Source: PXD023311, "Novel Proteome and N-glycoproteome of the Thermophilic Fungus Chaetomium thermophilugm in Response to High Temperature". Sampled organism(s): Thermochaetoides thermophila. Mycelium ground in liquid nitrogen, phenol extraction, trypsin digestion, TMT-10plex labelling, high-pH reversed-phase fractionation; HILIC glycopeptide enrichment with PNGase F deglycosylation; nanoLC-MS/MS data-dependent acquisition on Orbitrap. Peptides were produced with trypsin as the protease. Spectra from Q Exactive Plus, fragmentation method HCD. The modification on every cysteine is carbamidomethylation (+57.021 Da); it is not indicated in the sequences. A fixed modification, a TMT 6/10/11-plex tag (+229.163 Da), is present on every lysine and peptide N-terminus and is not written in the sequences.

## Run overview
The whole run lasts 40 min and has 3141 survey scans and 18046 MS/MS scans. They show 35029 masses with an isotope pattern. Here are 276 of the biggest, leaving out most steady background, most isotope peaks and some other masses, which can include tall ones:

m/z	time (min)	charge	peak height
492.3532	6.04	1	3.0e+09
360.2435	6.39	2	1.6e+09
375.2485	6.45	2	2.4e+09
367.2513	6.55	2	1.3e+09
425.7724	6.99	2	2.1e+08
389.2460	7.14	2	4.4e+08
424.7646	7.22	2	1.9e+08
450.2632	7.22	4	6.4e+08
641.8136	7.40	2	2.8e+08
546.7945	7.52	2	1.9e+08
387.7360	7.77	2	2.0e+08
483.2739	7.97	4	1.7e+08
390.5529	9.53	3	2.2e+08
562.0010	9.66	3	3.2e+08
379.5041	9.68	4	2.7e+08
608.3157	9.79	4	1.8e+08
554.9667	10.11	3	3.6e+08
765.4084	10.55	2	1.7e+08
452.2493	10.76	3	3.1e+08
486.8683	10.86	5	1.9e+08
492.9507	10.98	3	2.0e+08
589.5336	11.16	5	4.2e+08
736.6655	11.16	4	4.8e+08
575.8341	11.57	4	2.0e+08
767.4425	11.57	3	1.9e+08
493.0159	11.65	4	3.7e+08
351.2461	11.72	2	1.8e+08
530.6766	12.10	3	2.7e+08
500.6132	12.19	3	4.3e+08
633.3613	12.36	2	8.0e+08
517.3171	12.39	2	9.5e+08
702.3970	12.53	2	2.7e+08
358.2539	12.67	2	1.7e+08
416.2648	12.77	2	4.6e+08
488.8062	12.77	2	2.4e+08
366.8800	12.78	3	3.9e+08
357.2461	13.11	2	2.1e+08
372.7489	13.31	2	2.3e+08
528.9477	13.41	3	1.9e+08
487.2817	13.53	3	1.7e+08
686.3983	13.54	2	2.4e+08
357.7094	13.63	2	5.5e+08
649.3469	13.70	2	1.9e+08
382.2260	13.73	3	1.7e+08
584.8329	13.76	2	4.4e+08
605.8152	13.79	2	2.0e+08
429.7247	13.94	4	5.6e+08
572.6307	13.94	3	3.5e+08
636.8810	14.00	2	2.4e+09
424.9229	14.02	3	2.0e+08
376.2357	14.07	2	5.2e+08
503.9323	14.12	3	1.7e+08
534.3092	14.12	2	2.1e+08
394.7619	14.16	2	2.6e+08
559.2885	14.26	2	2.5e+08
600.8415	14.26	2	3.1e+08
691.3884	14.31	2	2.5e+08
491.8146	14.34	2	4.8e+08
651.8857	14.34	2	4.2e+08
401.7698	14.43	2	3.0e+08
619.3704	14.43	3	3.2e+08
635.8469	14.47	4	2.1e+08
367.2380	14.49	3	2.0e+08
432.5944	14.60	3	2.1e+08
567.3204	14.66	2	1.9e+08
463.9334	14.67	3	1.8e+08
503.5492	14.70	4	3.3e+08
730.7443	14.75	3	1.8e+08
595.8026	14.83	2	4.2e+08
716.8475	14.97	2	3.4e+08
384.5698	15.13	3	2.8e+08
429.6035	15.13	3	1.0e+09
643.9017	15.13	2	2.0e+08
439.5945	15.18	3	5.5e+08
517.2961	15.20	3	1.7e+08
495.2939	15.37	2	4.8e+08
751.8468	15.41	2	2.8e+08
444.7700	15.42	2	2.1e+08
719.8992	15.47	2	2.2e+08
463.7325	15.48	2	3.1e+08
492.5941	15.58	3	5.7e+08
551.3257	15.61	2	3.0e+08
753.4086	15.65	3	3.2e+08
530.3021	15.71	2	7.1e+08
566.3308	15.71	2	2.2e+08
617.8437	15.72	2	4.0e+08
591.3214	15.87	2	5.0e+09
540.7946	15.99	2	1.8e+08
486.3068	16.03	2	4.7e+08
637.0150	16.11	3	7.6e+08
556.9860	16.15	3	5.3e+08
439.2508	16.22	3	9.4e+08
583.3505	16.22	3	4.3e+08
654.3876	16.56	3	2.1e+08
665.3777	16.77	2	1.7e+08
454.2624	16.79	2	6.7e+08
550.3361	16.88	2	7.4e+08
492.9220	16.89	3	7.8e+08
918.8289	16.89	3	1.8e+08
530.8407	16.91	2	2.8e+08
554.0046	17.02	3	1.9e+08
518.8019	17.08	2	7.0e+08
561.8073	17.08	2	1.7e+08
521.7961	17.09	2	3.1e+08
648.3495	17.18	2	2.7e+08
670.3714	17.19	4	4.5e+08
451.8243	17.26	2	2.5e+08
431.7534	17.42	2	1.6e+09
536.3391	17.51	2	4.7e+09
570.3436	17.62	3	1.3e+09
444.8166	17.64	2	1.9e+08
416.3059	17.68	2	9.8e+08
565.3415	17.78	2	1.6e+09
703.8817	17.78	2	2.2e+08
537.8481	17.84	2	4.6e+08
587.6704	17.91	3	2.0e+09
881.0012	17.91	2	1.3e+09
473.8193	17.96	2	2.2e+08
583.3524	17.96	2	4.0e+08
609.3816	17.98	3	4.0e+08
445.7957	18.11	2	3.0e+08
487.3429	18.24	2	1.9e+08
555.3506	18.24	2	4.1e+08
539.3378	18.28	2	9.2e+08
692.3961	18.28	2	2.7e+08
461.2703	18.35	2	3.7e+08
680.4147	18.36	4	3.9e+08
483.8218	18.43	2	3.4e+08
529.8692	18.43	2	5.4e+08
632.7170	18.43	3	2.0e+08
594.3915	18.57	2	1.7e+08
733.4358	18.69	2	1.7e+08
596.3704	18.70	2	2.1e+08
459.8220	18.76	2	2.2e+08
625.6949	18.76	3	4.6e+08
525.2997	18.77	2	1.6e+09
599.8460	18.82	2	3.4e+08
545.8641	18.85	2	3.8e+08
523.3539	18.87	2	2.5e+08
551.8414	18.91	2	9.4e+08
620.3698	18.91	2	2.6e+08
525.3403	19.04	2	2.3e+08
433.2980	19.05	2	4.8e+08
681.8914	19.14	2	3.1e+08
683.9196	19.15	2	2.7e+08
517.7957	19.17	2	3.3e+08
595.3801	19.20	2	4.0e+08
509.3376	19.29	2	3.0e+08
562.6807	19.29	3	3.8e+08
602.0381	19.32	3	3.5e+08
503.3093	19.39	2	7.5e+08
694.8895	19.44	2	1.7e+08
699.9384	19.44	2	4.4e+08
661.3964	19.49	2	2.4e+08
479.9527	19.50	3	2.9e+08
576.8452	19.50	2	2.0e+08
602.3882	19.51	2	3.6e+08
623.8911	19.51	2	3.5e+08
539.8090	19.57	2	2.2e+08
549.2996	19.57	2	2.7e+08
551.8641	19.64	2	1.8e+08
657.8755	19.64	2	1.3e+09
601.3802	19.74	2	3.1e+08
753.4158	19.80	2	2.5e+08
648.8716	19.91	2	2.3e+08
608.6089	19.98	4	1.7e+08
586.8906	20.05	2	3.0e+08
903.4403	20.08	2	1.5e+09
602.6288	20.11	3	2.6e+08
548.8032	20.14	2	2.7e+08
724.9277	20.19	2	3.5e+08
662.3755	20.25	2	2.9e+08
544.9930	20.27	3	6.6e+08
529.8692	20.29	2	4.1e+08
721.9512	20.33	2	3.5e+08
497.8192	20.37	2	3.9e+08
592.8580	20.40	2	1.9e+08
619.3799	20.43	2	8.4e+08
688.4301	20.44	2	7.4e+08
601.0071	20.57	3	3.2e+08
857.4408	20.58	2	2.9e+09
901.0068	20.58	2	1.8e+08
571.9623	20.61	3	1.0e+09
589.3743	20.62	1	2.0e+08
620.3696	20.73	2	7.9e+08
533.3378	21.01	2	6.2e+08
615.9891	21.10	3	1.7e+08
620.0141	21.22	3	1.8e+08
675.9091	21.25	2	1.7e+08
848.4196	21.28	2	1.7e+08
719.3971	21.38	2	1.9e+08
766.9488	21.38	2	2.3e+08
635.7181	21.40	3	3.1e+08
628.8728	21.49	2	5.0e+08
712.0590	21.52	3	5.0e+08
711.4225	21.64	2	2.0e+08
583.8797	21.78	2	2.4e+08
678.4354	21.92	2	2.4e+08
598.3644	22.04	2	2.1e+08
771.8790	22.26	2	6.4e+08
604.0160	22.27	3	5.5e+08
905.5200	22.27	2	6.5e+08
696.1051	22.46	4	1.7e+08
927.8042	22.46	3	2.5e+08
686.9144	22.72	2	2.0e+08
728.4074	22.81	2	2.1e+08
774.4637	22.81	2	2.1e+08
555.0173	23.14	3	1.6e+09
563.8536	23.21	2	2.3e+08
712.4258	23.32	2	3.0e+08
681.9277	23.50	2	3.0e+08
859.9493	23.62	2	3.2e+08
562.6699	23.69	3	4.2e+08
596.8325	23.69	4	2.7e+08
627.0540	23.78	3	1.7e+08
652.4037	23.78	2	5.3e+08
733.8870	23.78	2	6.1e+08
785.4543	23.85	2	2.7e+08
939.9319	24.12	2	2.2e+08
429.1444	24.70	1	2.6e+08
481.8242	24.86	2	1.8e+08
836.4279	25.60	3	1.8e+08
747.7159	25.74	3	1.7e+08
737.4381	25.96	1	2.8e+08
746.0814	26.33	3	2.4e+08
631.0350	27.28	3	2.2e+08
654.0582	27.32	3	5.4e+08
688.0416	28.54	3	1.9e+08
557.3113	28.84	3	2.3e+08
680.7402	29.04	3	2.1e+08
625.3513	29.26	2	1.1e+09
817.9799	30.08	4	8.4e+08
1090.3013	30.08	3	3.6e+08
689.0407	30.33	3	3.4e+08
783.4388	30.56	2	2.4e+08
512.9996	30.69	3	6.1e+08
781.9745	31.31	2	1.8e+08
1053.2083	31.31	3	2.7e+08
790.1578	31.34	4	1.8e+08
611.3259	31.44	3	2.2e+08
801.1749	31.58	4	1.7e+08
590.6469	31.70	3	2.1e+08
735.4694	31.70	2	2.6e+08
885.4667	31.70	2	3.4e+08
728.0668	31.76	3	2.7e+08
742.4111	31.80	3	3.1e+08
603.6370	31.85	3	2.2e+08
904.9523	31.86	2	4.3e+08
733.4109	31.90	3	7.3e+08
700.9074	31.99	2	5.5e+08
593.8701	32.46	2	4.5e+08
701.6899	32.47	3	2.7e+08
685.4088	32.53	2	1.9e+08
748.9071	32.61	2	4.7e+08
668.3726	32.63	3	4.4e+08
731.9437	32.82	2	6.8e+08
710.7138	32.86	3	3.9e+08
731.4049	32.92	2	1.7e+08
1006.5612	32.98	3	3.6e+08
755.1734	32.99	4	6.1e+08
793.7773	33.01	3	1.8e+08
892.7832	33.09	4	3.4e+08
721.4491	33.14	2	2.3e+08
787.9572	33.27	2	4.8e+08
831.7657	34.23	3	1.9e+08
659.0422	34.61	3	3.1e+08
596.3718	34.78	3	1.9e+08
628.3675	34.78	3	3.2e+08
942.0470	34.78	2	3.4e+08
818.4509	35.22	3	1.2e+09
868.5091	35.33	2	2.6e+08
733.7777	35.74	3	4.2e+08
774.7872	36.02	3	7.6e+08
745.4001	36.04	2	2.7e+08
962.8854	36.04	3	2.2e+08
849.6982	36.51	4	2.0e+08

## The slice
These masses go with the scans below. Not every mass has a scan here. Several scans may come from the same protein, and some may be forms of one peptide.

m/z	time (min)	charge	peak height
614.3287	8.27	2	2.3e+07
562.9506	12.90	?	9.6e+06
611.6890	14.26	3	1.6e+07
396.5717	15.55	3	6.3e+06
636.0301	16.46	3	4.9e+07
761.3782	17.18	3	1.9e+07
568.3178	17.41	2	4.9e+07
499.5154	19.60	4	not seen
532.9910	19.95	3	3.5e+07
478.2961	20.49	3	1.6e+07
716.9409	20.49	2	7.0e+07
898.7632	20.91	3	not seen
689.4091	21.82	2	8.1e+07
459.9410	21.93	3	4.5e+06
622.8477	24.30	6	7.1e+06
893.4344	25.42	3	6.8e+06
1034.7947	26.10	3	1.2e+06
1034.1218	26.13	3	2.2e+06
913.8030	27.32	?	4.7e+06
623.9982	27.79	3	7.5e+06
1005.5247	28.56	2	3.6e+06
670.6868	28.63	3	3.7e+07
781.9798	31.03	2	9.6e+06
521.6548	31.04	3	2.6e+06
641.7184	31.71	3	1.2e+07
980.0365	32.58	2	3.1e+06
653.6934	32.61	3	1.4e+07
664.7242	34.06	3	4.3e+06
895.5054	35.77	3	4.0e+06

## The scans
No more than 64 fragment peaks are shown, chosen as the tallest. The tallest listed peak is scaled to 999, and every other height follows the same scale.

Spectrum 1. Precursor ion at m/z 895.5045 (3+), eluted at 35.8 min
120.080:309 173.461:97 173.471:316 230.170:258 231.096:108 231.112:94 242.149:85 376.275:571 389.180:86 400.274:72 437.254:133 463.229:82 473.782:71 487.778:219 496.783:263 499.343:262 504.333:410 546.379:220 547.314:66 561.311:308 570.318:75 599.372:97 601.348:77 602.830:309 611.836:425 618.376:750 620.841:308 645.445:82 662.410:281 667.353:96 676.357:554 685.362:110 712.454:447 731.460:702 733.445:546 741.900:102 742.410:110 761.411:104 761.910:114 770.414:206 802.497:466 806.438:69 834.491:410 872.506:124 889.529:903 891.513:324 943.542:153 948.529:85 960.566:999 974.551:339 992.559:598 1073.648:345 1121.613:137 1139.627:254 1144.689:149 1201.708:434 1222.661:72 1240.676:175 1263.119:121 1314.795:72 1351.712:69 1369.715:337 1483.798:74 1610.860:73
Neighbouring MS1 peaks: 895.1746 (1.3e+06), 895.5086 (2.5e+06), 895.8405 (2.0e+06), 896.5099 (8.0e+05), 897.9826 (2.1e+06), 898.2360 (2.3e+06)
Ions assigned:
F immonium: 120.080
tag ion: 230.170
int. TE: 231.096
int. IGA: 242.149
y(1): 376.275
b(2): 400.274
b(3): 499.343
y(2): 504.333
y(3): 618.376
b(4): 662.410
y(4): 731.460
b(5): 733.445
y(5): 802.497
b(6): 834.491
y(6)-17: 872.506
y(6): 889.529
b(7): 891.513
y(7)-17: 943.542
y(7): 960.566
b(8)-18: 974.551
b(8): 992.559
y(8): 1073.648
b(9)-18: 1121.613
b(9): 1139.627
y(9): 1144.689
y(10): 1201.708
b(10)-18: 1222.661
b(10): 1240.676
y(11): 1314.795
b(11)-18: 1351.712
b(11): 1369.715
b(14): 1610.860
Likeliest peptide: GIVYATGTFTEIGAIASALNQK as its M+1 isotope
Reliability: 99%
From: P-type Na(+) transporter (CTHT_0049790, G0SBC9, Chaetomium thermophilum)

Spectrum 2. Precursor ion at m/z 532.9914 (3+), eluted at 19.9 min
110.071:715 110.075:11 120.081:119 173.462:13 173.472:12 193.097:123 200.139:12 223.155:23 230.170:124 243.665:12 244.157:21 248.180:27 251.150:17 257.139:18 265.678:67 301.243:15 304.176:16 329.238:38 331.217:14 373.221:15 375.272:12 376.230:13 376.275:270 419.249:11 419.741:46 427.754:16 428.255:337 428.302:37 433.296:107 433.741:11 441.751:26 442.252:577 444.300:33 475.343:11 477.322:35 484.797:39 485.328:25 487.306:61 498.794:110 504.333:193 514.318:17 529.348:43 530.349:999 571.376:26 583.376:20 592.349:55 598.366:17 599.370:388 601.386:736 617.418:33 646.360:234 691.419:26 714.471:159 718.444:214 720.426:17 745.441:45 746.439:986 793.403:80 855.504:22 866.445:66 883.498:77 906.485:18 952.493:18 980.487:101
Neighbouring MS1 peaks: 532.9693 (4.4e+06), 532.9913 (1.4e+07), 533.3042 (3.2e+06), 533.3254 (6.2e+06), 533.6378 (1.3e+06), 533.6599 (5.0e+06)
Ions assigned:
H immonium: 110.071
F immonium: 120.081
int. HI-28: 223.155
tag ion: 230.170
int. HI: 251.150
y(3)(2+): 265.678
a(1): 301.243
b(1): 329.238
y(1): 376.275
b(2): 428.302
y(2): 433.296
b(6)-17(2+): 433.741
b(6)(2+): 442.252
b(3): 485.328
b(7)(2+): 498.794
y(3): 530.349
a(4): 571.376
y(4)-18: 583.376
b(4): 599.370
y(4): 601.386
y(5): 714.471
a(5): 718.444
b(5): 746.439
a(6): 855.504
b(6): 883.498
Likeliest peptide: VVGNFHIAPGK
Reliability: 99%
From: Endoplasmic reticulum-Golgi intermediate compartment protein (CTHT_0054620, G0SBS5, Chaetomium thermophilum)

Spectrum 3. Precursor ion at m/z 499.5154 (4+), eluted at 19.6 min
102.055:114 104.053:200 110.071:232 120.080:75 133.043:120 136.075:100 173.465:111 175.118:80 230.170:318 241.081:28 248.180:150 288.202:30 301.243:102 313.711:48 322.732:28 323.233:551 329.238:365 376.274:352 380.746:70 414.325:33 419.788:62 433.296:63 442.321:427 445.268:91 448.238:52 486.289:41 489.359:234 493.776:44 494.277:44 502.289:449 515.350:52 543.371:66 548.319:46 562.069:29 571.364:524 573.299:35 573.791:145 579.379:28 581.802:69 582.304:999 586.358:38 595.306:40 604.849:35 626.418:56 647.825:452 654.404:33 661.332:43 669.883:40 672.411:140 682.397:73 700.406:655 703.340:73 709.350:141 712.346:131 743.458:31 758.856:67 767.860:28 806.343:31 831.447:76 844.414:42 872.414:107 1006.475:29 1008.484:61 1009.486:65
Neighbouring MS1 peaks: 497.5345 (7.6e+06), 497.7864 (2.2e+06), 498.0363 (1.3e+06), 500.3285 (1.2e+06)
Ions assigned:
E immonium: 102.055
M immonium: 104.053
C(cam) immonium: 133.043
tag ion: 230.170
a(1): 301.243
y(3)(2+): 323.233
b(1): 329.238
y(1): 376.274
y(4)(2+): 380.746
a(2): 414.325
b(2): 442.321
y(5)(2+): 445.268
y(6)-17(2+): 493.776
y(6)-17(2+) isotope: 494.277
y(6)(2+): 502.289
y(2)-17: 515.350
a(3): 543.371
b(3): 571.364
y(7)-18(2+): 573.299
y(7)-17(2+): 573.791
y(7)(2+): 582.304
y(8)(2+): 647.825
a(4): 672.411
b(4)-18: 682.397
b(4): 700.406
y(9)-18(2+): 703.340
y(9)(2+): 712.346
y(4)-17: 743.458
y(10)-18(2+): 767.860
b(5): 831.447
Likeliest peptide: VIEEMCNEDIRK as its M+1 isotope
Reliability: 99%
From: Alanine--tRNA ligase (ALA1, G0SF58, Chaetomium thermophilum)

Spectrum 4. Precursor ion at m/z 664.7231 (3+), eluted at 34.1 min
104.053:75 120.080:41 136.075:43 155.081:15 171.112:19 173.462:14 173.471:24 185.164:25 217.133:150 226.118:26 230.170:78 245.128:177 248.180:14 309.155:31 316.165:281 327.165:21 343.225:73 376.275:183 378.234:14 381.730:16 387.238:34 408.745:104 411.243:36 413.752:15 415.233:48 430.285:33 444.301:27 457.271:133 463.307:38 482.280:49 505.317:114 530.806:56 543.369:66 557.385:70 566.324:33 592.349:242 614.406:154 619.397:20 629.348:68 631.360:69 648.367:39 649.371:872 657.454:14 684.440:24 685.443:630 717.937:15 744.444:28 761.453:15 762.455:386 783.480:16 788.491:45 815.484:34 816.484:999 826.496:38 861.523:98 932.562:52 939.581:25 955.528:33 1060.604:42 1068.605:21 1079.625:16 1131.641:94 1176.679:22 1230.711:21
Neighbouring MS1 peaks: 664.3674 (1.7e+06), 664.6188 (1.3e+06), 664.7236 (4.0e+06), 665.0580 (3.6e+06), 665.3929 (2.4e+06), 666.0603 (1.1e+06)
Ions assigned:
M immonium: 104.053
F immonium: 120.080
int. AV: 171.112
int. PF-28: 217.133
tag ion: 230.170
int. PF: 245.128
int. PFA: 316.165
y(1): 376.275
y(5)(2+): 381.730
int. PFAV: 415.233
b(2): 430.285
y(2): 505.317
b(3): 543.369
y(3): 592.349
b(4): 614.406
y(4)-18: 631.360
y(4): 649.371
b(5): 685.443
y(5)-18: 744.444
y(5): 762.455
a(6): 788.491
b(6): 816.484
y(6): 861.523
y(7): 932.562
b(8): 1060.604
y(8): 1079.625
b(9): 1131.641
y(9): 1176.679
b(10): 1230.711
Likeliest peptide: SLIAAMPFAVIGSEK
Reliability: 99%
From: Putative GTP binding protein (CTHT_0061230, G0SF92, Chaetomium thermophilum)

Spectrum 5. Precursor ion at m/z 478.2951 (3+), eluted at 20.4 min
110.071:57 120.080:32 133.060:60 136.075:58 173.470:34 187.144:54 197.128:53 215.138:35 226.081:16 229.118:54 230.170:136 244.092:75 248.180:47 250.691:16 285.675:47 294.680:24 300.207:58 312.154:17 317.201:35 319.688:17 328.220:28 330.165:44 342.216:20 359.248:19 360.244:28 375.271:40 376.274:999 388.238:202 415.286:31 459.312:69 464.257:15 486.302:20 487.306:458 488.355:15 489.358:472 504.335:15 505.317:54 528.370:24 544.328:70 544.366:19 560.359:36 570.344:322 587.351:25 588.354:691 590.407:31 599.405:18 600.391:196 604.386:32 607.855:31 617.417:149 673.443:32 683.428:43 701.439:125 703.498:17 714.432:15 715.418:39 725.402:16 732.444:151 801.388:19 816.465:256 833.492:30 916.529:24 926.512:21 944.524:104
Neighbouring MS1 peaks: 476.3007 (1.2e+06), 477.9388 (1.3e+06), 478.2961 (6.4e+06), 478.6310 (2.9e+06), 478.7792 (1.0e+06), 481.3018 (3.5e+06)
Ions assigned:
int. TL-28: 187.144
int. TL-18: 197.128
int. TL: 215.138
int. LD: 229.118
tag ion: 230.170
int. DQ: 244.092
int. TLD-18: 312.154
b(1): 317.201
int. TLD: 330.165
y(1)-17: 359.248
a(2): 360.244
y(1): 376.274
b(2): 388.238
a(3): 459.312
b(3): 487.306
y(2): 489.358
a(4): 560.359
b(4)-18: 570.344
b(4): 588.354
y(3)-18: 599.405
y(3)-17: 600.391
y(3): 617.417
a(5): 673.443
b(5)-18: 683.428
b(5): 701.439
y(4)-18: 714.432
y(4)-17: 715.418
y(4): 732.444
b(6): 816.465
a(7): 916.529
b(7)-18: 926.512
b(7): 944.524
Likeliest peptide: SAVTLDQIK
Reliability: 99%
From: Alanine--tRNA ligase (ALA1, G0SF58, Chaetomium thermophilum)

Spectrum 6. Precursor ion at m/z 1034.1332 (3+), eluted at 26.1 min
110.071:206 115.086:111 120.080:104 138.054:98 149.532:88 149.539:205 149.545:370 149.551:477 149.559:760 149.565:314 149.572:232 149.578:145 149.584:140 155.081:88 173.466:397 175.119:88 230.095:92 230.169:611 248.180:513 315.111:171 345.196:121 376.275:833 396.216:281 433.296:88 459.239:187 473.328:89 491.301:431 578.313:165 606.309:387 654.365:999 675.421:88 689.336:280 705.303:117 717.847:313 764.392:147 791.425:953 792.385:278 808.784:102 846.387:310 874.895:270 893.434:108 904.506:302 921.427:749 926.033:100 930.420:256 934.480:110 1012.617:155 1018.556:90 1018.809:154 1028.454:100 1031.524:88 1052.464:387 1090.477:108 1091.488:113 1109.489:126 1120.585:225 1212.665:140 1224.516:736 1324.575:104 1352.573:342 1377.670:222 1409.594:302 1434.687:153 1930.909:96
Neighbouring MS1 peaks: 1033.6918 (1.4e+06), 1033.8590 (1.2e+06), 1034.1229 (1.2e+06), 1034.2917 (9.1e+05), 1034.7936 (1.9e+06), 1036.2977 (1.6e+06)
Ions assigned:
H immonium: 110.071
F immonium: 120.080
int. GP: 155.081
tag ion: 230.169
int. GPC: 315.111
b(1): 345.196
y(1): 376.275
y(4)(2+): 396.216
b(2): 459.239
y(2): 491.301
a(3): 578.313
b(3): 606.309
y(3): 654.365
y(9)(2+): 689.336
y(10)(2+): 717.847
a(4): 764.392
y(4): 791.425
b(4): 792.385
y(12)(2+): 846.387
y(13)(2+): 874.895
a(5): 893.434
y(5): 904.506
b(5): 921.427
y(14)-17(2+): 930.420
precursor-17(3+): 1028.454
b(6): 1052.464
y(17)(2+): 1090.477
b(7)-18: 1091.488
b(7): 1109.489
y(7): 1120.585
b(8): 1224.516
a(9): 1324.575
b(9): 1352.573
y(9): 1377.670
b(10): 1409.594
y(10): 1434.687
Likeliest peptide: DNFWEMGDQGPCGPCSEIHYDK
Reliability: 90%
From: Alanine--tRNA ligase (ALA1, G0SF58, Chaetomium thermophilum)

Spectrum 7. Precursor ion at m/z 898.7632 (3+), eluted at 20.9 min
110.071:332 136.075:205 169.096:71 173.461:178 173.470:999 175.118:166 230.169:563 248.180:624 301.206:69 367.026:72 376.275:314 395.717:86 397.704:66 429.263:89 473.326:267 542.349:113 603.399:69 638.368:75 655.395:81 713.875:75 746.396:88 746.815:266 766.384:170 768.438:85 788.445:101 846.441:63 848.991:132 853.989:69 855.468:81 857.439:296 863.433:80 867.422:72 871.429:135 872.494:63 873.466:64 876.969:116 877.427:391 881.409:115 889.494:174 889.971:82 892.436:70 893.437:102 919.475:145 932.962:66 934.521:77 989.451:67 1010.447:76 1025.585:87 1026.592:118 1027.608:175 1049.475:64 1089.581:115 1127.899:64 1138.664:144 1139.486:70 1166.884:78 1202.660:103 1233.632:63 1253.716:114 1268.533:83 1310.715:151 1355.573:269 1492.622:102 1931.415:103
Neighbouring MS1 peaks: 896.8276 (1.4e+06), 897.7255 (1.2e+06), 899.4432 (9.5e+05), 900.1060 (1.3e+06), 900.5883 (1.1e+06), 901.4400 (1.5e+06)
Ions assigned:
H immonium: 110.071
Y immonium: 136.075
y(1): 175.118
tag ion: 230.169
b(4)-64: 655.395
b(11)(2+): 713.875
y(13)(2+): 746.815
y(7): 766.384
b(6)-64: 855.468
precursor-64(3+): 877.427
y(8): 881.409
b(6): 919.475
y(9): 1010.447
b(8)-64: 1025.585
b(8): 1089.581
b(9)-64: 1138.664
y(10): 1139.486
b(9): 1202.660
y(11): 1268.533
y(12): 1355.573
y(13): 1492.622
Likeliest peptide: TQM(ox)LAELGLHSEEEDTGQAAYR
Reliability: 90%
From: FAD-binding domain-containing protein (CTHT_0033290, G0S5K6, Chaetomium thermophilum)

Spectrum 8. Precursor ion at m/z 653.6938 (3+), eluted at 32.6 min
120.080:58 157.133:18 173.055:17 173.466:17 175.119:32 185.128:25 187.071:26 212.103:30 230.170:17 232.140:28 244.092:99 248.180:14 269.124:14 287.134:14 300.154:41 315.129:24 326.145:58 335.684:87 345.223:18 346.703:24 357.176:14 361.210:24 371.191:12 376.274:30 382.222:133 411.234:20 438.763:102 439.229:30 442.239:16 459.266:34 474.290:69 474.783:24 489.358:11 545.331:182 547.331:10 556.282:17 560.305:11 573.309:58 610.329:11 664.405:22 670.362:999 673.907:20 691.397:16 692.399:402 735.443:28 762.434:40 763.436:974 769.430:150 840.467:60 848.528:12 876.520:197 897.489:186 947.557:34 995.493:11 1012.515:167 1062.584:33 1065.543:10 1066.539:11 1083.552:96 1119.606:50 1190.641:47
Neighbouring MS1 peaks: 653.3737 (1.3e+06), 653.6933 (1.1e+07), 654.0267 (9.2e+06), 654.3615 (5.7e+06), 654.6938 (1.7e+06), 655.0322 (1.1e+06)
Ions assigned:
F immonium: 120.080
int. LA-28: 157.133
int. DG: 173.055
y(1): 175.119
int. LA: 185.128
int. AD: 187.071
int. PN: 212.103
tag ion: 230.170
y(2): 232.140
int. ADG: 244.092
int. IAD: 300.154
int. ADGA: 315.129
int. PNN: 326.145
y(6)(2+): 335.684
y(3): 345.223
int. IADG: 357.176
b(1): 361.210
int. AIAD: 371.191
int. PNNI: 439.229
y(4)-17: 442.239
y(4): 459.266
b(2): 474.290
b(3): 545.331
y(5)-17: 556.282
y(5): 573.309
a(4): 664.405
y(6): 670.362
b(4): 692.399
a(5): 735.443
b(5): 763.436
y(7): 769.430
y(8): 840.467
a(6): 848.528
b(6): 876.520
y(9): 897.489
b(7): 947.557
y(10)-17: 995.493
y(10): 1012.515
b(8): 1062.584
y(11)-18: 1065.543
y(11)-18 isotope: 1066.539
y(11): 1083.552
b(9): 1119.606
b(10): 1190.641
Likeliest peptide: MLAFAIADGAVPNNIGR
Reliability: 99%
From: Alanine--tRNA ligase (ALA1, G0SF58, Chaetomium thermophilum)

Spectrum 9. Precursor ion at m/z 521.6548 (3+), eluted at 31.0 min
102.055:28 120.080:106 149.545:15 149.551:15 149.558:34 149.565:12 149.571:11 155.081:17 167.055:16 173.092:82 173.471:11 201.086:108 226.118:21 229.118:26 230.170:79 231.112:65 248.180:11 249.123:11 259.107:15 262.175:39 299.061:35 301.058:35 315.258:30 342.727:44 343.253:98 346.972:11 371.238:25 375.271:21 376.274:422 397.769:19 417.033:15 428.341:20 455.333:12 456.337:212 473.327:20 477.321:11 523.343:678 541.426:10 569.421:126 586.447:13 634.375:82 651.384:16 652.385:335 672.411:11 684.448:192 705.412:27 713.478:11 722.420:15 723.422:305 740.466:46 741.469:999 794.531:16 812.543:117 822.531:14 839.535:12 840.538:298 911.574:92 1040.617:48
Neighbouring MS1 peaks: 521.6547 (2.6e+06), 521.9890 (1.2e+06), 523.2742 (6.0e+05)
Ions assigned:
E immonium: 102.055
F immonium: 120.080
int. AE-28: 173.092
int. AE: 201.086
int. ID: 229.118
tag ion: 230.170
y(2)(2+): 262.175
a(1): 315.258
b(1): 343.253
y(1): 376.274
a(2): 428.341
b(2): 456.337
y(2): 523.343
a(3): 541.426
b(3): 569.421
y(3)-18: 634.375
y(3): 652.385
b(4): 684.448
y(4)-18: 705.412
a(5): 713.478
y(4): 723.422
b(5): 741.469
a(6): 812.543
b(6)-18: 822.531
b(6): 840.538
b(7): 911.574
b(8): 1040.617
Likeliest peptide: IIIDGVAEFK
Reliability: 99%
From: Alanine--tRNA ligase (ALA1, G0SF58, Chaetomium thermophilum)

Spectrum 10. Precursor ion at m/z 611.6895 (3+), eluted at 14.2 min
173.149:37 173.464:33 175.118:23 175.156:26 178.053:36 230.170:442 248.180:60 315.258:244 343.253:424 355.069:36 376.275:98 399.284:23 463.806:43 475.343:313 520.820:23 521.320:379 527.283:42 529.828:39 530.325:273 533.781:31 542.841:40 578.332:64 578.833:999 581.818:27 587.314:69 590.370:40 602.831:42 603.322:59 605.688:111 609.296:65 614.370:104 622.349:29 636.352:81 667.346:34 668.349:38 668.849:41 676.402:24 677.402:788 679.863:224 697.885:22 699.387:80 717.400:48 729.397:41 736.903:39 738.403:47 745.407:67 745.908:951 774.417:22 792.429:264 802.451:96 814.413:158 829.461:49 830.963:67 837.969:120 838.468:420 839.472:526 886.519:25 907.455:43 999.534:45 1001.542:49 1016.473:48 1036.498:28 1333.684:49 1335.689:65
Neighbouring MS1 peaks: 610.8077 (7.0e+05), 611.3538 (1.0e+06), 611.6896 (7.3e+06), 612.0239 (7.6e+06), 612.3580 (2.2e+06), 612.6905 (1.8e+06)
Ions assigned: nothing assigned
Likeliest peptide: unidentified

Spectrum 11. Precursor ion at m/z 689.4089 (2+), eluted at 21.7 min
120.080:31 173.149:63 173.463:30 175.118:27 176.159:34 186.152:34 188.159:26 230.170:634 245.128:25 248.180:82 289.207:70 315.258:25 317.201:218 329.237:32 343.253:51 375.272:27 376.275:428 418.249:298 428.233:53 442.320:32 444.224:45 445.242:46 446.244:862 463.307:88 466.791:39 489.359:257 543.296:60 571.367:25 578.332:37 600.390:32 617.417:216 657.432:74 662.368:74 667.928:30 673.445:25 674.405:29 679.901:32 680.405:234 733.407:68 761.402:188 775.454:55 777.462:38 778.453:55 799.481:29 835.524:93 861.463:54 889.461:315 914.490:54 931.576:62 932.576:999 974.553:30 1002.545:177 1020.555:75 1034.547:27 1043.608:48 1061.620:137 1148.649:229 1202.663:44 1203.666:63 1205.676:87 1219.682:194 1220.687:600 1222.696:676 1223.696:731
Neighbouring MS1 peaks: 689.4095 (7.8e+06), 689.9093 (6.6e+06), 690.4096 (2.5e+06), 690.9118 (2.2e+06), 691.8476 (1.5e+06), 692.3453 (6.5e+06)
Ions assigned:
F immonium: 120.080
tag ion: 230.170
int. PF: 245.128
a(1): 289.207
b(1): 317.201
y(1): 376.275
a(2): 418.249
b(2)-18: 428.233
int. PFAQ: 444.224
b(2): 446.244
y(6)(2+): 466.791
y(2): 489.359
b(3): 543.296
y(3)-17: 600.390
y(3): 617.417
precursor-18(2+): 680.405
a(5): 733.407
b(5): 761.402
y(5): 835.524
a(6): 861.463
b(6): 889.461
y(6): 932.576
a(7): 974.553
b(7): 1002.545
y(7)-18: 1043.608
y(7): 1061.620
Likeliest peptide: SEPFAQLK
Reliability: 99%
From: Alanine--tRNA ligase (ALA1, G0SF58, Chaetomium thermophilum)

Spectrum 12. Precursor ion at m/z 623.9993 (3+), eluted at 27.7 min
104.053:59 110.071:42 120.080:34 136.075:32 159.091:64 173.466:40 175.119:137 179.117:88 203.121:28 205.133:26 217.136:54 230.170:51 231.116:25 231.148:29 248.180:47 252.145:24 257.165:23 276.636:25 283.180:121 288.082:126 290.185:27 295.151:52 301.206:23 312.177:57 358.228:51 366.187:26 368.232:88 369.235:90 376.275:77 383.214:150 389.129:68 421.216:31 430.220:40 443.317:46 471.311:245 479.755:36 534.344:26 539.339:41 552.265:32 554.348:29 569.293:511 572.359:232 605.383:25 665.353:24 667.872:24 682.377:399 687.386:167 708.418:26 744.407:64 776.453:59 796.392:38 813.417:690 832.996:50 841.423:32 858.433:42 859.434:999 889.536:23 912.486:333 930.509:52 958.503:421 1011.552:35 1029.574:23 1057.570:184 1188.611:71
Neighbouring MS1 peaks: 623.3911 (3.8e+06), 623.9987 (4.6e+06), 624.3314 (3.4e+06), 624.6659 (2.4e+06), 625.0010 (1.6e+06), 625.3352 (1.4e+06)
Ions assigned:
M immonium: 104.053
H immonium: 110.071
W immonium: 159.091
y(1): 175.119
int. VM-28: 203.121
tag ion: 230.170
int. VM: 231.116
y(4)-17(2+): 276.636
int. N(deam)GD: 288.082
y(2)-17: 295.151
b(1): 301.206
y(2): 312.177
b(2): 358.228
y(3)-17: 366.187
y(3): 383.214
int. TN(deam)GD: 389.129
a(3): 443.317
b(3): 471.311
y(4)-17: 552.265
b(4)-18: 554.348
y(4): 569.293
b(4): 572.359
y(5)-17: 665.353
y(5): 682.377
b(5): 687.386
b(6): 744.407
y(6)-17: 796.392
y(6): 813.417
b(7)-18: 841.423
b(7): 859.434
y(7): 912.486
a(8): 930.509
b(8): 958.503
y(8): 1011.552
a(9): 1029.574
b(9): 1057.570
b(10): 1188.611
Likeliest peptide: AGITN(deam)GDVVMIWAHR
Reliability: 99%
From: Alpha-aminoadipate reductase (CTHT_0055440, G0SC05, Chaetomium thermophilum)

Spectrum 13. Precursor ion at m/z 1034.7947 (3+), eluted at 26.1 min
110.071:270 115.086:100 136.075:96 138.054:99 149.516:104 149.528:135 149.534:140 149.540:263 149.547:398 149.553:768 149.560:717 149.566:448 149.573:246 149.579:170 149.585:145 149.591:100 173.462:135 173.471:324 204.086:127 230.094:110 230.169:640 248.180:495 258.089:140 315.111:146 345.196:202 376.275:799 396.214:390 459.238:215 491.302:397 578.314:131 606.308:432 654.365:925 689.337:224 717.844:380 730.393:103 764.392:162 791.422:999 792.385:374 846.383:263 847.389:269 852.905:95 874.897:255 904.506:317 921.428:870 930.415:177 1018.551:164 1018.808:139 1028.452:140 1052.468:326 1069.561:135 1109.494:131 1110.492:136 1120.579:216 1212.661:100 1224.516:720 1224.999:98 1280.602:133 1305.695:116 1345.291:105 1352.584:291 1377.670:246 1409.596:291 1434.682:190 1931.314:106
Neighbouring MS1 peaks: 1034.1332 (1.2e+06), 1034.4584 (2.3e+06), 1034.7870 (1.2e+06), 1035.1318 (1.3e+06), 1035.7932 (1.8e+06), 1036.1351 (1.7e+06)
Ions assigned:
H immonium: 110.071
Y immonium: 136.075
int. PC-28: 230.094
tag ion: 230.169
int. PC: 258.089
int. GPC: 315.111
b(1): 345.196
y(1): 376.275
y(4)(2+): 396.214
b(2): 459.238
y(2): 491.302
a(3): 578.314
b(3): 606.308
y(3): 654.365
y(9)(2+): 689.337
y(10)(2+): 717.844
a(4): 764.392
y(4): 791.422
b(4): 792.385
y(12)(2+): 846.383
y(13)(2+): 874.897
y(5): 904.506
b(5): 921.428
y(14)-17(2+): 930.415
precursor-17(3+): 1028.452
b(6): 1052.468
b(7): 1109.494
b(7) isotope: 1110.492
y(7): 1120.579
b(8): 1224.516
y(8): 1280.602
b(9): 1352.584
y(9): 1377.670
b(10): 1409.596
y(10): 1434.682
Likeliest peptide: DNFWEMGDQGPCGPCSEIHYDK as its M+2 isotope
Reliability: 99%
From: Alanine--tRNA ligase (ALA1, G0SF58, Chaetomium thermophilum)

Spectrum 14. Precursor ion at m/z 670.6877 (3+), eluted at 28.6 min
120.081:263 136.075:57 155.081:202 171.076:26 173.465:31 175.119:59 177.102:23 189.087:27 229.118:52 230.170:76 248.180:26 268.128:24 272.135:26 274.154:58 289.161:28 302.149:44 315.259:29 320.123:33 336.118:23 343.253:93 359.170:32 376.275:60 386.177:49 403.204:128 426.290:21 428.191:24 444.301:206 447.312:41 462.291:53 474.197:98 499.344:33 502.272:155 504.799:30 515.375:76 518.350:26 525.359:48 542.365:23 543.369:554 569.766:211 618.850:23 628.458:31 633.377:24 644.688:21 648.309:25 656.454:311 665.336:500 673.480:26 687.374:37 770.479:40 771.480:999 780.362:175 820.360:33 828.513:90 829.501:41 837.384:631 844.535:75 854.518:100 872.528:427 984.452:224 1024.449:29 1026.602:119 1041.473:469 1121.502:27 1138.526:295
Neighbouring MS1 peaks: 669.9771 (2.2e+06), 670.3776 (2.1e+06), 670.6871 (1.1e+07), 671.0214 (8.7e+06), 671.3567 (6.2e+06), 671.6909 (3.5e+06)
Ions assigned:
F immonium: 120.081
Y immonium: 136.075
int. PG: 155.081
y(1): 175.119
int. ID: 229.118
tag ion: 230.170
y(2)-17: 272.135
y(2): 289.161
int. PGF: 302.149
a(1): 315.259
int. FGD: 320.123
int. GDY: 336.118
b(1): 343.253
int. PGFG: 359.170
y(3)-17: 386.177
y(3): 403.204
b(2)-18: 426.290
b(2): 444.301
int. PGFGD: 474.197
y(4): 502.272
a(3): 515.375
b(3)-18: 525.359
b(3): 543.369
y(10)(2+): 569.766
a(4): 628.458
y(5)-17: 648.309
b(4): 656.454
y(5): 665.336
b(5): 771.480
y(6): 780.362
y(7)-17: 820.360
y(7): 837.384
a(6): 844.535
b(6)-18: 854.518
b(6): 872.528
y(8): 984.452
y(9)-17: 1024.449
b(8): 1026.602
y(9): 1041.473
y(10)-17: 1121.502
y(10): 1138.526
Likeliest peptide: LTVIDTPGFGDYVNNR
Reliability: 99%
From: Putative GTP binding protein (CTHT_0061230, G0SF92, Chaetomium thermophilum)

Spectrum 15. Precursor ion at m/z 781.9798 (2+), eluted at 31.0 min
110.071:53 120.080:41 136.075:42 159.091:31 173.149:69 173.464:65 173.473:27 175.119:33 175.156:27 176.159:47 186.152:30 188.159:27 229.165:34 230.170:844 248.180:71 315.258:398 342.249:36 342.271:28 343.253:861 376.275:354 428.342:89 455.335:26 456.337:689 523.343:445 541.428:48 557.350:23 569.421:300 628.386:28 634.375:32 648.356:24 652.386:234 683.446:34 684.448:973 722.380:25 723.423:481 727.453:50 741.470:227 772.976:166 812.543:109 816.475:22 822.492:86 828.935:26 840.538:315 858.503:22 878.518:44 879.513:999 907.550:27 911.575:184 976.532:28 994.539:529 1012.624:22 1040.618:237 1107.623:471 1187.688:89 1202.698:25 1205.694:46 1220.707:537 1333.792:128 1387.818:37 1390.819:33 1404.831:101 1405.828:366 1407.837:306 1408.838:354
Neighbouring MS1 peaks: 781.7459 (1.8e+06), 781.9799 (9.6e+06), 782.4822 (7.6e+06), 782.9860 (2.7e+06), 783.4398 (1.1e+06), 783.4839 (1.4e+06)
The same neutral mass as scan 9, in a different charge state and at about the same time. Shared peaks include scan 9's b(5), b(6), b(7), b(8), y(1), y(2), y(3) and y(4).
Ions assigned:
F immonium: 120.080
tag ion: 230.170
a(1): 315.258
b(1): 343.253
y(1): 376.275
a(2): 428.342
b(2): 456.337
y(2): 523.343
a(3): 541.428
b(3): 569.421
y(3)-18: 634.375
y(3): 652.386
b(4): 684.448
y(4): 723.423
b(5): 741.470
precursor-18(2+): 772.976
a(6): 812.543
y(5): 822.492
b(6): 840.538
y(6): 879.513
b(7): 911.575
y(7)-18: 976.532
y(7): 994.539
a(8): 1012.624
b(8): 1040.618
y(8): 1107.623
b(9): 1187.688
y(9)-18: 1202.698
y(9): 1220.707
Likeliest peptide: IIIDGVAEFK
Reliability: 99%
From: Alanine--tRNA ligase (ALA1, G0SF58, Chaetomium thermophilum)

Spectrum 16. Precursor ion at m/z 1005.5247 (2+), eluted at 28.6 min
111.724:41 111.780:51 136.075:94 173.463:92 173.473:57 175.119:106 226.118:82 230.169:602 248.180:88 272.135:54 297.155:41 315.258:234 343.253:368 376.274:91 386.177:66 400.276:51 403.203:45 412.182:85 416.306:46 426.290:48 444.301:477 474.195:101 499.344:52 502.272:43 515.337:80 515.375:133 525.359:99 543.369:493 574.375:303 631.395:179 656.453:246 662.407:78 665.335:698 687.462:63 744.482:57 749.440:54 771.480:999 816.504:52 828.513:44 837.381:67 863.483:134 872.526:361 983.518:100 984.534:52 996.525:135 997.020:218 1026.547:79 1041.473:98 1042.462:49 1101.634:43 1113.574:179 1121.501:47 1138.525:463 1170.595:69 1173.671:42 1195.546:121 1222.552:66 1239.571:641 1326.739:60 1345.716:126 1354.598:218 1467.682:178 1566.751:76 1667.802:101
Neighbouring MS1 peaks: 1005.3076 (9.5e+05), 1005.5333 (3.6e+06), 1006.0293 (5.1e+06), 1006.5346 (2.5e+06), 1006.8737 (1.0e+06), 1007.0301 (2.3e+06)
The same neutral mass as scan 14, in a different charge state and at about the same time. Shared peaks include that scan's b(6), y(1), y(3), y(4), y(5), y(7), y(9) and y(10).
Ions assigned:
Y immonium: 136.075
y(1): 175.119
tag ion: 230.169
y(2)-17: 272.135
a(1): 315.258
b(1): 343.253
y(3)-17: 386.177
y(3): 403.203
a(2): 416.306
b(2)-18: 426.290
b(2): 444.301
int. PGFGD: 474.195
y(4): 502.272
a(3): 515.375
b(3)-18: 525.359
b(3): 543.369
b(4): 656.453
y(5): 665.335
b(5): 771.480
y(7): 837.381
b(6): 872.526
precursor-18(2+): 996.525
precursor-17(2+): 997.020
y(9): 1041.473
y(10)-17: 1121.501
y(10): 1138.525
b(9): 1173.671
y(11)-17: 1222.552
y(11): 1239.571
b(11): 1345.716
y(12): 1354.598
y(13): 1467.682
y(14): 1566.751
y(15): 1667.802
Likeliest peptide: LTVIDTPGFGDYVNNR
Reliability: 99%
From: Putative GTP binding protein (CTHT_0061230, G0SF92, Chaetomium thermophilum)

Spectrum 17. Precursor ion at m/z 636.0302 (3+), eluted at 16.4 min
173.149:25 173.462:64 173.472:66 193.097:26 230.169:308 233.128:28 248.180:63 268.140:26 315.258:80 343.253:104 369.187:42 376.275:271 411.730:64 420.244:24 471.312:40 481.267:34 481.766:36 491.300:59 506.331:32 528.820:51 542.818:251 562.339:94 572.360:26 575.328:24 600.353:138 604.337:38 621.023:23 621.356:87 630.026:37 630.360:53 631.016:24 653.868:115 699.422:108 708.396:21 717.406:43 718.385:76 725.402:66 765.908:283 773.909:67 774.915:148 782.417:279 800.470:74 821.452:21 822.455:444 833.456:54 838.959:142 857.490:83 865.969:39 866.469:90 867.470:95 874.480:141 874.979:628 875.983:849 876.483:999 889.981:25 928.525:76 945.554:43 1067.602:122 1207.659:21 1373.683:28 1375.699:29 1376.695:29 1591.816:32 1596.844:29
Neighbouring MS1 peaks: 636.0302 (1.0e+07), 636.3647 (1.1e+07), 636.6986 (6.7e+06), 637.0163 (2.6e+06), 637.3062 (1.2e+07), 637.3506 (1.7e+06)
Ions assigned:
tag ion: 230.169
a(1): 315.258
b(1): 343.253
y(1): 376.275
y(5)(2+): 411.730
b(2): 471.312
y(6)-17(2+): 481.267
y(6)-17(2+) isotope: 481.766
y(2): 491.300
b(8)(2+): 542.818
y(3): 562.339
a(3): 572.360
b(3): 600.353
y(9)(2+): 604.337
precursor-18(3+): 630.026
precursor-17(3+): 630.360
y(10)(2+): 653.868
b(4): 699.422
b(11)(2+): 708.396
y(11)(2+): 718.385
y(4): 725.402
b(12)(2+): 765.908
y(12)-17(2+): 773.909
y(12)(2+): 782.417
b(5): 800.470
y(5): 822.455
b(6): 857.490
b(7): 928.525
b(8)-17: 1067.602
y(9): 1207.659
Likeliest peptide: IQEVTGARPYADK
Reliability: 99%
From: Alanine--tRNA ligase (ALA1, G0SF58, Chaetomium thermophilum)

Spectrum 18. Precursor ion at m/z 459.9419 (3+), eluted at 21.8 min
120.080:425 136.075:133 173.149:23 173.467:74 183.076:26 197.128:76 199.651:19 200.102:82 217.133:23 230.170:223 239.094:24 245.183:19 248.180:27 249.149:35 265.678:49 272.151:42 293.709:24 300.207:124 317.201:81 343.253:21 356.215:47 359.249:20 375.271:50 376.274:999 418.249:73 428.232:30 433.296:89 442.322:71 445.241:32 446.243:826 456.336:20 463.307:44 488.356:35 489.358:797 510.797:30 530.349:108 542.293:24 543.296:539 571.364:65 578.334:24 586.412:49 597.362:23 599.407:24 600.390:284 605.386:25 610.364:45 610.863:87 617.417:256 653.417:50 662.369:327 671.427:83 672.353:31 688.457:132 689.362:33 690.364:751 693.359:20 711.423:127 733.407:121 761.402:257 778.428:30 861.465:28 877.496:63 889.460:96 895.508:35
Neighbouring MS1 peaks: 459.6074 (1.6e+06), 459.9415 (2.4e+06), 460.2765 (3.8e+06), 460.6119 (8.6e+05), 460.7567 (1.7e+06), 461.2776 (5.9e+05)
The same neutral mass as scan 11, at another charge and at about the same time. Recurring here: scan 11's b(1), b(2), b(3), b(5), b(6), y(1), y(2) and y(3).
Ions assigned:
F immonium: 120.080
int. AQ: 200.102
tag ion: 230.170
y(2)(2+): 245.183
b(1): 317.201
y(1)-17: 359.249
y(1): 376.274
a(2): 418.249
b(2)-18: 428.232
b(2): 446.243
y(2): 489.358
b(3): 543.296
y(3)-18: 599.407
y(3)-17: 600.390
y(3): 617.417
a(4): 662.369
y(4)-17: 671.427
b(4)-18: 672.353
y(4): 688.457
b(4): 690.364
a(5): 733.407
b(5): 761.402
a(6): 861.465
b(6): 889.460
Likeliest peptide: SEPFAQLK
Reliability: 99%
From: Alanine--tRNA ligase (ALA1, G0SF58, Chaetomium thermophilum)

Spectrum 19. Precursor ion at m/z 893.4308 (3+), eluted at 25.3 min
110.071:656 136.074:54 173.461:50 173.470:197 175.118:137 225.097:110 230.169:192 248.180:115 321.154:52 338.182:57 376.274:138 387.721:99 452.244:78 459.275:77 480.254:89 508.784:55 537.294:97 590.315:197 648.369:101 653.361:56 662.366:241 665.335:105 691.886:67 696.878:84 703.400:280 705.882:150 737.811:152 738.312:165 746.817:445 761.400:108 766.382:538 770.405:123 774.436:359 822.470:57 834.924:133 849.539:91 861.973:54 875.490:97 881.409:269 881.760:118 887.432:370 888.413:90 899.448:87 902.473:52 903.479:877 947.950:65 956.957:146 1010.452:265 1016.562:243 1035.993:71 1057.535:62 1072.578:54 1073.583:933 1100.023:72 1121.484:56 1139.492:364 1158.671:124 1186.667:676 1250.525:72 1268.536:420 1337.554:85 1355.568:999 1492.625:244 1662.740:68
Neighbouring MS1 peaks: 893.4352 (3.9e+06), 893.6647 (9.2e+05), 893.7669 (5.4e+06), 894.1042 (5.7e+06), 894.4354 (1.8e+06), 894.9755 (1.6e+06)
Against scan 7, the neutral mass is about 16.00 Da lighter. The peaks in common include that scan's y(7), y(8), y(9), y(10), y(11), y(12), y(13) and y(13)(2+). Moved by the same mass, divided by the ion's charge: scan 7's b(6) to 903.479, b(8) to 1073.583, b(9) to 1186.667, b(11)(2+) to 705.882.
Ions assigned:
H immonium: 110.071
Y immonium: 136.074
y(1): 175.118
int. HS: 225.097
tag ion: 230.169
y(2)-17: 321.154
y(2): 338.182
b(2): 459.275
y(4): 480.254
b(3): 590.315
b(10)-18(2+): 653.361
b(10)(2+): 662.366
y(6): 665.335
b(11)-18(2+): 696.878
b(4): 703.400
b(11)(2+): 705.882
y(13)-18(2+): 737.811
y(13)-18(2+) isotope: 738.312
y(13)(2+): 746.817
b(12)-18(2+): 761.400
y(7): 766.382
b(12)(2+): 770.405
b(5): 774.436
b(13)(2+): 834.924
y(8): 881.409
precursor-18(3+): 887.432
y(16)(2+): 888.413
b(14)(2+): 899.448
b(6): 903.479
b(15)-18(2+): 947.950
b(15)(2+): 956.957
y(9): 1010.452
b(7): 1016.562
b(17)(2+): 1035.993
b(8): 1073.583
b(18)(2+): 1100.023
y(10)-18: 1121.484
y(10): 1139.492
a(9): 1158.671
b(9): 1186.667
y(11)-18: 1250.525
y(11): 1268.536
y(12)-18: 1337.554
y(12): 1355.568
y(13): 1492.625
y(15): 1662.740
Likeliest peptide: TQMLAELGLHSEEEDTGQAAYR
Reliability: 99%
From: FAD-binding domain-containing protein (CTHT_0033290, G0S5K6, Chaetomium thermophilum)

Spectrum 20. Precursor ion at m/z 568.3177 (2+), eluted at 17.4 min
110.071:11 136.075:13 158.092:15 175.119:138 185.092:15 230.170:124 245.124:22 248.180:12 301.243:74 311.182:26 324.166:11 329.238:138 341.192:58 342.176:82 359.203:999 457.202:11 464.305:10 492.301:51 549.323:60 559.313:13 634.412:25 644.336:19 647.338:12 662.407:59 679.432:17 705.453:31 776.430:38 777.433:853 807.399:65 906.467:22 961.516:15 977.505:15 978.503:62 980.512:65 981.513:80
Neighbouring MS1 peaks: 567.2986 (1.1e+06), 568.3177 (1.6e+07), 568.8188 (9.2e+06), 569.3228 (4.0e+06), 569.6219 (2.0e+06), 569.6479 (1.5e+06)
Ions assigned:
Y immonium: 136.075
y(1)-17: 158.092
y(1): 175.119
int. PS: 185.092
tag ion: 230.170
y(2)-17: 245.124
a(1): 301.243
b(1): 329.238
y(3)-18: 341.192
y(3)-17: 342.176
y(3): 359.203
y(4)-17: 457.202
a(2): 464.305
b(2): 492.301
b(3): 549.323
precursor-18(2+): 559.313
a(4): 634.412
y(6): 644.336
b(4): 662.407
b(5): 777.433
y(7): 807.399
b(7): 961.516
Likeliest peptide: VYGLDPSR
Reliability: 99%
From: Alanine--tRNA ligase (ALA1, G0SF58, Chaetomium thermophilum)

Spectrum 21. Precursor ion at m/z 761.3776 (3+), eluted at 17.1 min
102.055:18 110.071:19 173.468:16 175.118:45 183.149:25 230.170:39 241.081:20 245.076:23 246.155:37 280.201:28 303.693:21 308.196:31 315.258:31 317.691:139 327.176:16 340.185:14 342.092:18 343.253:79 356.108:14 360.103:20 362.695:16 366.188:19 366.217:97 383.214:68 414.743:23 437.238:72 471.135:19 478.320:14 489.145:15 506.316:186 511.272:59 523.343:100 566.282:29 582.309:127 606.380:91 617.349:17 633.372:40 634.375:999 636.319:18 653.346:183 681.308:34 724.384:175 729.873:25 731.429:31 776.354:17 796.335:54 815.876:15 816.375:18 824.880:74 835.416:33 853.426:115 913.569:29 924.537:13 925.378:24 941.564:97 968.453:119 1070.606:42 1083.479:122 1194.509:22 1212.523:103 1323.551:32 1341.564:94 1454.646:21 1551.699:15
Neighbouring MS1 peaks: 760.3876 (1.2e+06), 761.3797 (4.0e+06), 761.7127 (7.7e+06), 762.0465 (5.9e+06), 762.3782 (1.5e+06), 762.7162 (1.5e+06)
Ions assigned:
E immonium: 102.055
H immonium: 110.071
y(1): 175.118
tag ion: 230.170
int. ED: 245.076
y(2): 246.155
int. PPI: 308.196
a(1): 315.258
y(6)(2+): 327.176
int. PIE: 340.185
int. EDD-18: 342.092
b(1): 343.253
int. EDD: 360.103
y(7)(2+): 362.695
y(3)-17: 366.188
y(3): 383.214
int. PPIE: 437.238
a(2): 478.320
int. EEDD: 489.145
b(2): 506.316
y(4): 511.272
int. PPIEE: 566.282
y(5): 582.309
a(3): 606.380
b(3)-17: 617.349
b(3): 634.375
y(6)-17: 636.319
y(6): 653.346
int. PPIEED: 681.308
y(7): 724.384
b(4): 731.429
y(14)(2+): 776.354
y(15)-18(2+): 815.876
y(15)-18(2+) isotope: 816.375
y(15)(2+): 824.880
y(8)-18: 835.416
y(8): 853.426
a(6): 913.569
b(6)-17: 924.537
b(6): 941.564
y(9): 968.453
b(7): 1070.606
y(10): 1083.479
y(11)-18: 1194.509
y(11): 1212.523
y(12)-18: 1323.551
y(12): 1341.564
y(13): 1454.646
y(14): 1551.699
Likeliest peptide: IYQPPIEEDDEAAAQHAR
Reliability: 99%
From: Putative GTP binding protein (CTHT_0061230, G0SF92, Chaetomium thermophilum)

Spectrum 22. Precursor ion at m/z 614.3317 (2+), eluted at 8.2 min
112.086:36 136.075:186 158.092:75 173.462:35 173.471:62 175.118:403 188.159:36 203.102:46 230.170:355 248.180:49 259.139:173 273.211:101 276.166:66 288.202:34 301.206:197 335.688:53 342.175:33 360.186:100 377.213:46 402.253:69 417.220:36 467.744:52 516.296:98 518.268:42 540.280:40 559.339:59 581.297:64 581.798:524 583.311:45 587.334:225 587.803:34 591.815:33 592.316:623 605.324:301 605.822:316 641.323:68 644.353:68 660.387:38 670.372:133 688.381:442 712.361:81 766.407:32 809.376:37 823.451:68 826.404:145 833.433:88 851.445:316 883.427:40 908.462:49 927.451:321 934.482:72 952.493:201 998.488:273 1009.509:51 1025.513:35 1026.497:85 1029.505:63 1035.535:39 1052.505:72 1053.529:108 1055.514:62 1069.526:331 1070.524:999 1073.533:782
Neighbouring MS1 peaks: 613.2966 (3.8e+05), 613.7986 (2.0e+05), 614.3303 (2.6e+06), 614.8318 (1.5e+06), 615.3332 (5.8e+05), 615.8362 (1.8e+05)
Ions assigned:
R-17 immonium: 112.086
Y immonium: 136.075
y(1)-17: 158.092
y(1): 175.118
int. TT: 203.102
tag ion: 230.170
y(2)-17: 259.139
a(1): 273.211
y(2): 276.166
b(1): 301.206
y(3)-17: 360.186
y(3): 377.213
b(2): 402.253
b(3): 516.296
y(4): 540.280
a(4): 559.339
b(4): 587.334
precursor-18(2+): 605.324
precursor-18(2+) isotope: 605.822
y(5): 641.323
a(5): 660.387
b(5)-18: 670.372
b(5): 688.381
y(6): 712.361
y(7)-17: 809.376
a(6): 823.451
y(7): 826.404
b(6)-18: 833.433
b(6): 851.445
y(8): 927.451
b(7)-18: 934.482
b(7): 952.493
b(8)-18: 1035.535
b(8): 1053.529
Likeliest peptide: ATNATYTTR
Reliability: 99%
From: FAD-binding domain-containing protein (CTHT_0033290, G0S5K6, Chaetomium thermophilum)

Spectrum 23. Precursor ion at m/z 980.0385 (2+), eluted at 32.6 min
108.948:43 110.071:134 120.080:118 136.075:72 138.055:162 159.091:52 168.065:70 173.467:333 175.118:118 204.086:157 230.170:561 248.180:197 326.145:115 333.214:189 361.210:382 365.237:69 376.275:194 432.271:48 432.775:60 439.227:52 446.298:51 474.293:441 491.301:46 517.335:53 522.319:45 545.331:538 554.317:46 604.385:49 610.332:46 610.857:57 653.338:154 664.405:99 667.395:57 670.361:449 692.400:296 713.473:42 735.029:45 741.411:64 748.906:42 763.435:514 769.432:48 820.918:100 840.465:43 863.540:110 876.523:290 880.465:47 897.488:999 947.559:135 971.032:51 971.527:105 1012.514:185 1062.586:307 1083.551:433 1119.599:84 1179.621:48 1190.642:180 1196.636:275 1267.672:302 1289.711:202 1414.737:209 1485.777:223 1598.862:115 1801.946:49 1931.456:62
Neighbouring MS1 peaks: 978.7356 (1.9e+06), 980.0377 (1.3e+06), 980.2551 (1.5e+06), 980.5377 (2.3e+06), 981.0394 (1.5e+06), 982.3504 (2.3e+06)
The same neutral mass as scan 8, at another charge and at about the same time. The peaks in common include scan 8's b(10), y(1), y(6), y(7), y(8), y(9), y(10) and y(11).
Ions assigned:
F immonium: 120.080
y(1): 175.118
tag ion: 230.170
int. PNN: 326.145
a(1): 333.214
b(1): 361.210
int. PNNI: 439.227
a(2): 446.298
b(2): 474.293
a(3): 517.335
b(3): 545.331
y(6)-17: 653.338
a(4): 664.405
y(6): 670.361
b(4): 692.400
b(5): 763.435
y(7): 769.432
y(8): 840.465
b(6): 876.523
y(9)-17: 880.465
y(9): 897.488
b(7): 947.559
precursor-18(2+): 971.032
precursor-17(2+): 971.527
y(10): 1012.514
b(8): 1062.586
y(11): 1083.551
b(9): 1119.599
b(10): 1190.642
y(12): 1196.636
y(13): 1267.672
b(11): 1289.711
y(14): 1414.737
y(15): 1485.777
y(16): 1598.862
Likeliest peptide: MLAFAIADGAVPNNIGR
Reliability: 99%
From: Alanine--tRNA ligase (ALA1, G0SF58, Chaetomium thermophilum)

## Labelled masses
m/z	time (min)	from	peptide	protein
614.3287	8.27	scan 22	ATNATYTTR	FAD-binding domain-containing protein (G0S5K6)
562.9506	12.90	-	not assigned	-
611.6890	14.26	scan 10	not assigned	-
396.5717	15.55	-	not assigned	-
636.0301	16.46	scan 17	IQEVTGARPYADK	ALA1
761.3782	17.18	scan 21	IYQPPIEEDDEAAAQHAR	Putative GTP binding protein (G0SF92)
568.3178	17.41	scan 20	VYGLDPSR	ALA1
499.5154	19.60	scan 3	VIEEMCNEDIRK as its M+1 isotope	ALA1
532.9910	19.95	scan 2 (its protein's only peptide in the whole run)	VVGNFHIAPGK	Endoplasmic reticulum-Golgi intermediate compartment protein (G0SBS5) (rests on one peptide)
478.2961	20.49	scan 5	SAVTLDQIK	ALA1
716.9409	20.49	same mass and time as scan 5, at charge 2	SAVTLDQIK	ALA1
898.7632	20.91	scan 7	TQM(ox)LAELGLHSEEEDTGQAAYR	FAD-binding domain-containing protein (G0S5K6)
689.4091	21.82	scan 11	SEPFAQLK	ALA1
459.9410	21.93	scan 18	SEPFAQLK	ALA1
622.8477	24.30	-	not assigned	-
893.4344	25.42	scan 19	TQMLAELGLHSEEEDTGQAAYR	FAD-binding domain-containing protein (G0S5K6)
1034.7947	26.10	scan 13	DNFWEMGDQGPCGPCSEIHYDK as its M+2 isotope	ALA1
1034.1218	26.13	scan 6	DNFWEMGDQGPCGPCSEIHYDK	ALA1
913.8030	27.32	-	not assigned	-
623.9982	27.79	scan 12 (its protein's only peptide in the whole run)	AGITN(deam)GDVVMIWAHR	Alpha-aminoadipate reductase (G0SC05) (rests on one peptide)
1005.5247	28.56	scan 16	LTVIDTPGFGDYVNNR	Putative GTP binding protein (G0SF92)
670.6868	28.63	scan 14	LTVIDTPGFGDYVNNR	Putative GTP binding protein (G0SF92)
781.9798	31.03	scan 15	IIIDGVAEFK	ALA1
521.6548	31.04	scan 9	IIIDGVAEFK	ALA1
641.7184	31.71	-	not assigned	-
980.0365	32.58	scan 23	MLAFAIADGAVPNNIGR	ALA1
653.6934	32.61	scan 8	MLAFAIADGAVPNNIGR	ALA1
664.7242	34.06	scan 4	SLIAAMPFAVIGSEK	Putative GTP binding protein (G0SF92)
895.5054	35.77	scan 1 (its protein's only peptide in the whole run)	GIVYATGTFTEIGAIASALNQK as its M+1 isotope	P-type Na(+) transporter (G0SBC9) (rests on one peptide)

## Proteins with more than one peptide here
- Scans 3, 5, 6, 8, 9, 11, 13, 15, 17, 18, 20 and 23: 8 peptides of Alanine--tRNA ligase (ALA1, G0SF58, Chaetomium thermophilum). These scans cover residues 207-214, 272-279, 320-341, 417-429, 451-467, 692-701 and 783-803 of its 1105 residues.
- Scans 4, 14, 16 and 21: 3 peptides of Putative GTP binding protein (CTHT_0061230, G0SF92, Chaetomium thermophilum). These scans cover residues 92-107 and 205-237 of its 385 residues.
- Scans 7, 19 and 22: 2 peptides of FAD-binding domain-containing protein (CTHT_0033290, G0S5K6, Chaetomium thermophilum). These scans cover residues 176-197 and 255-263 of its 443 residues.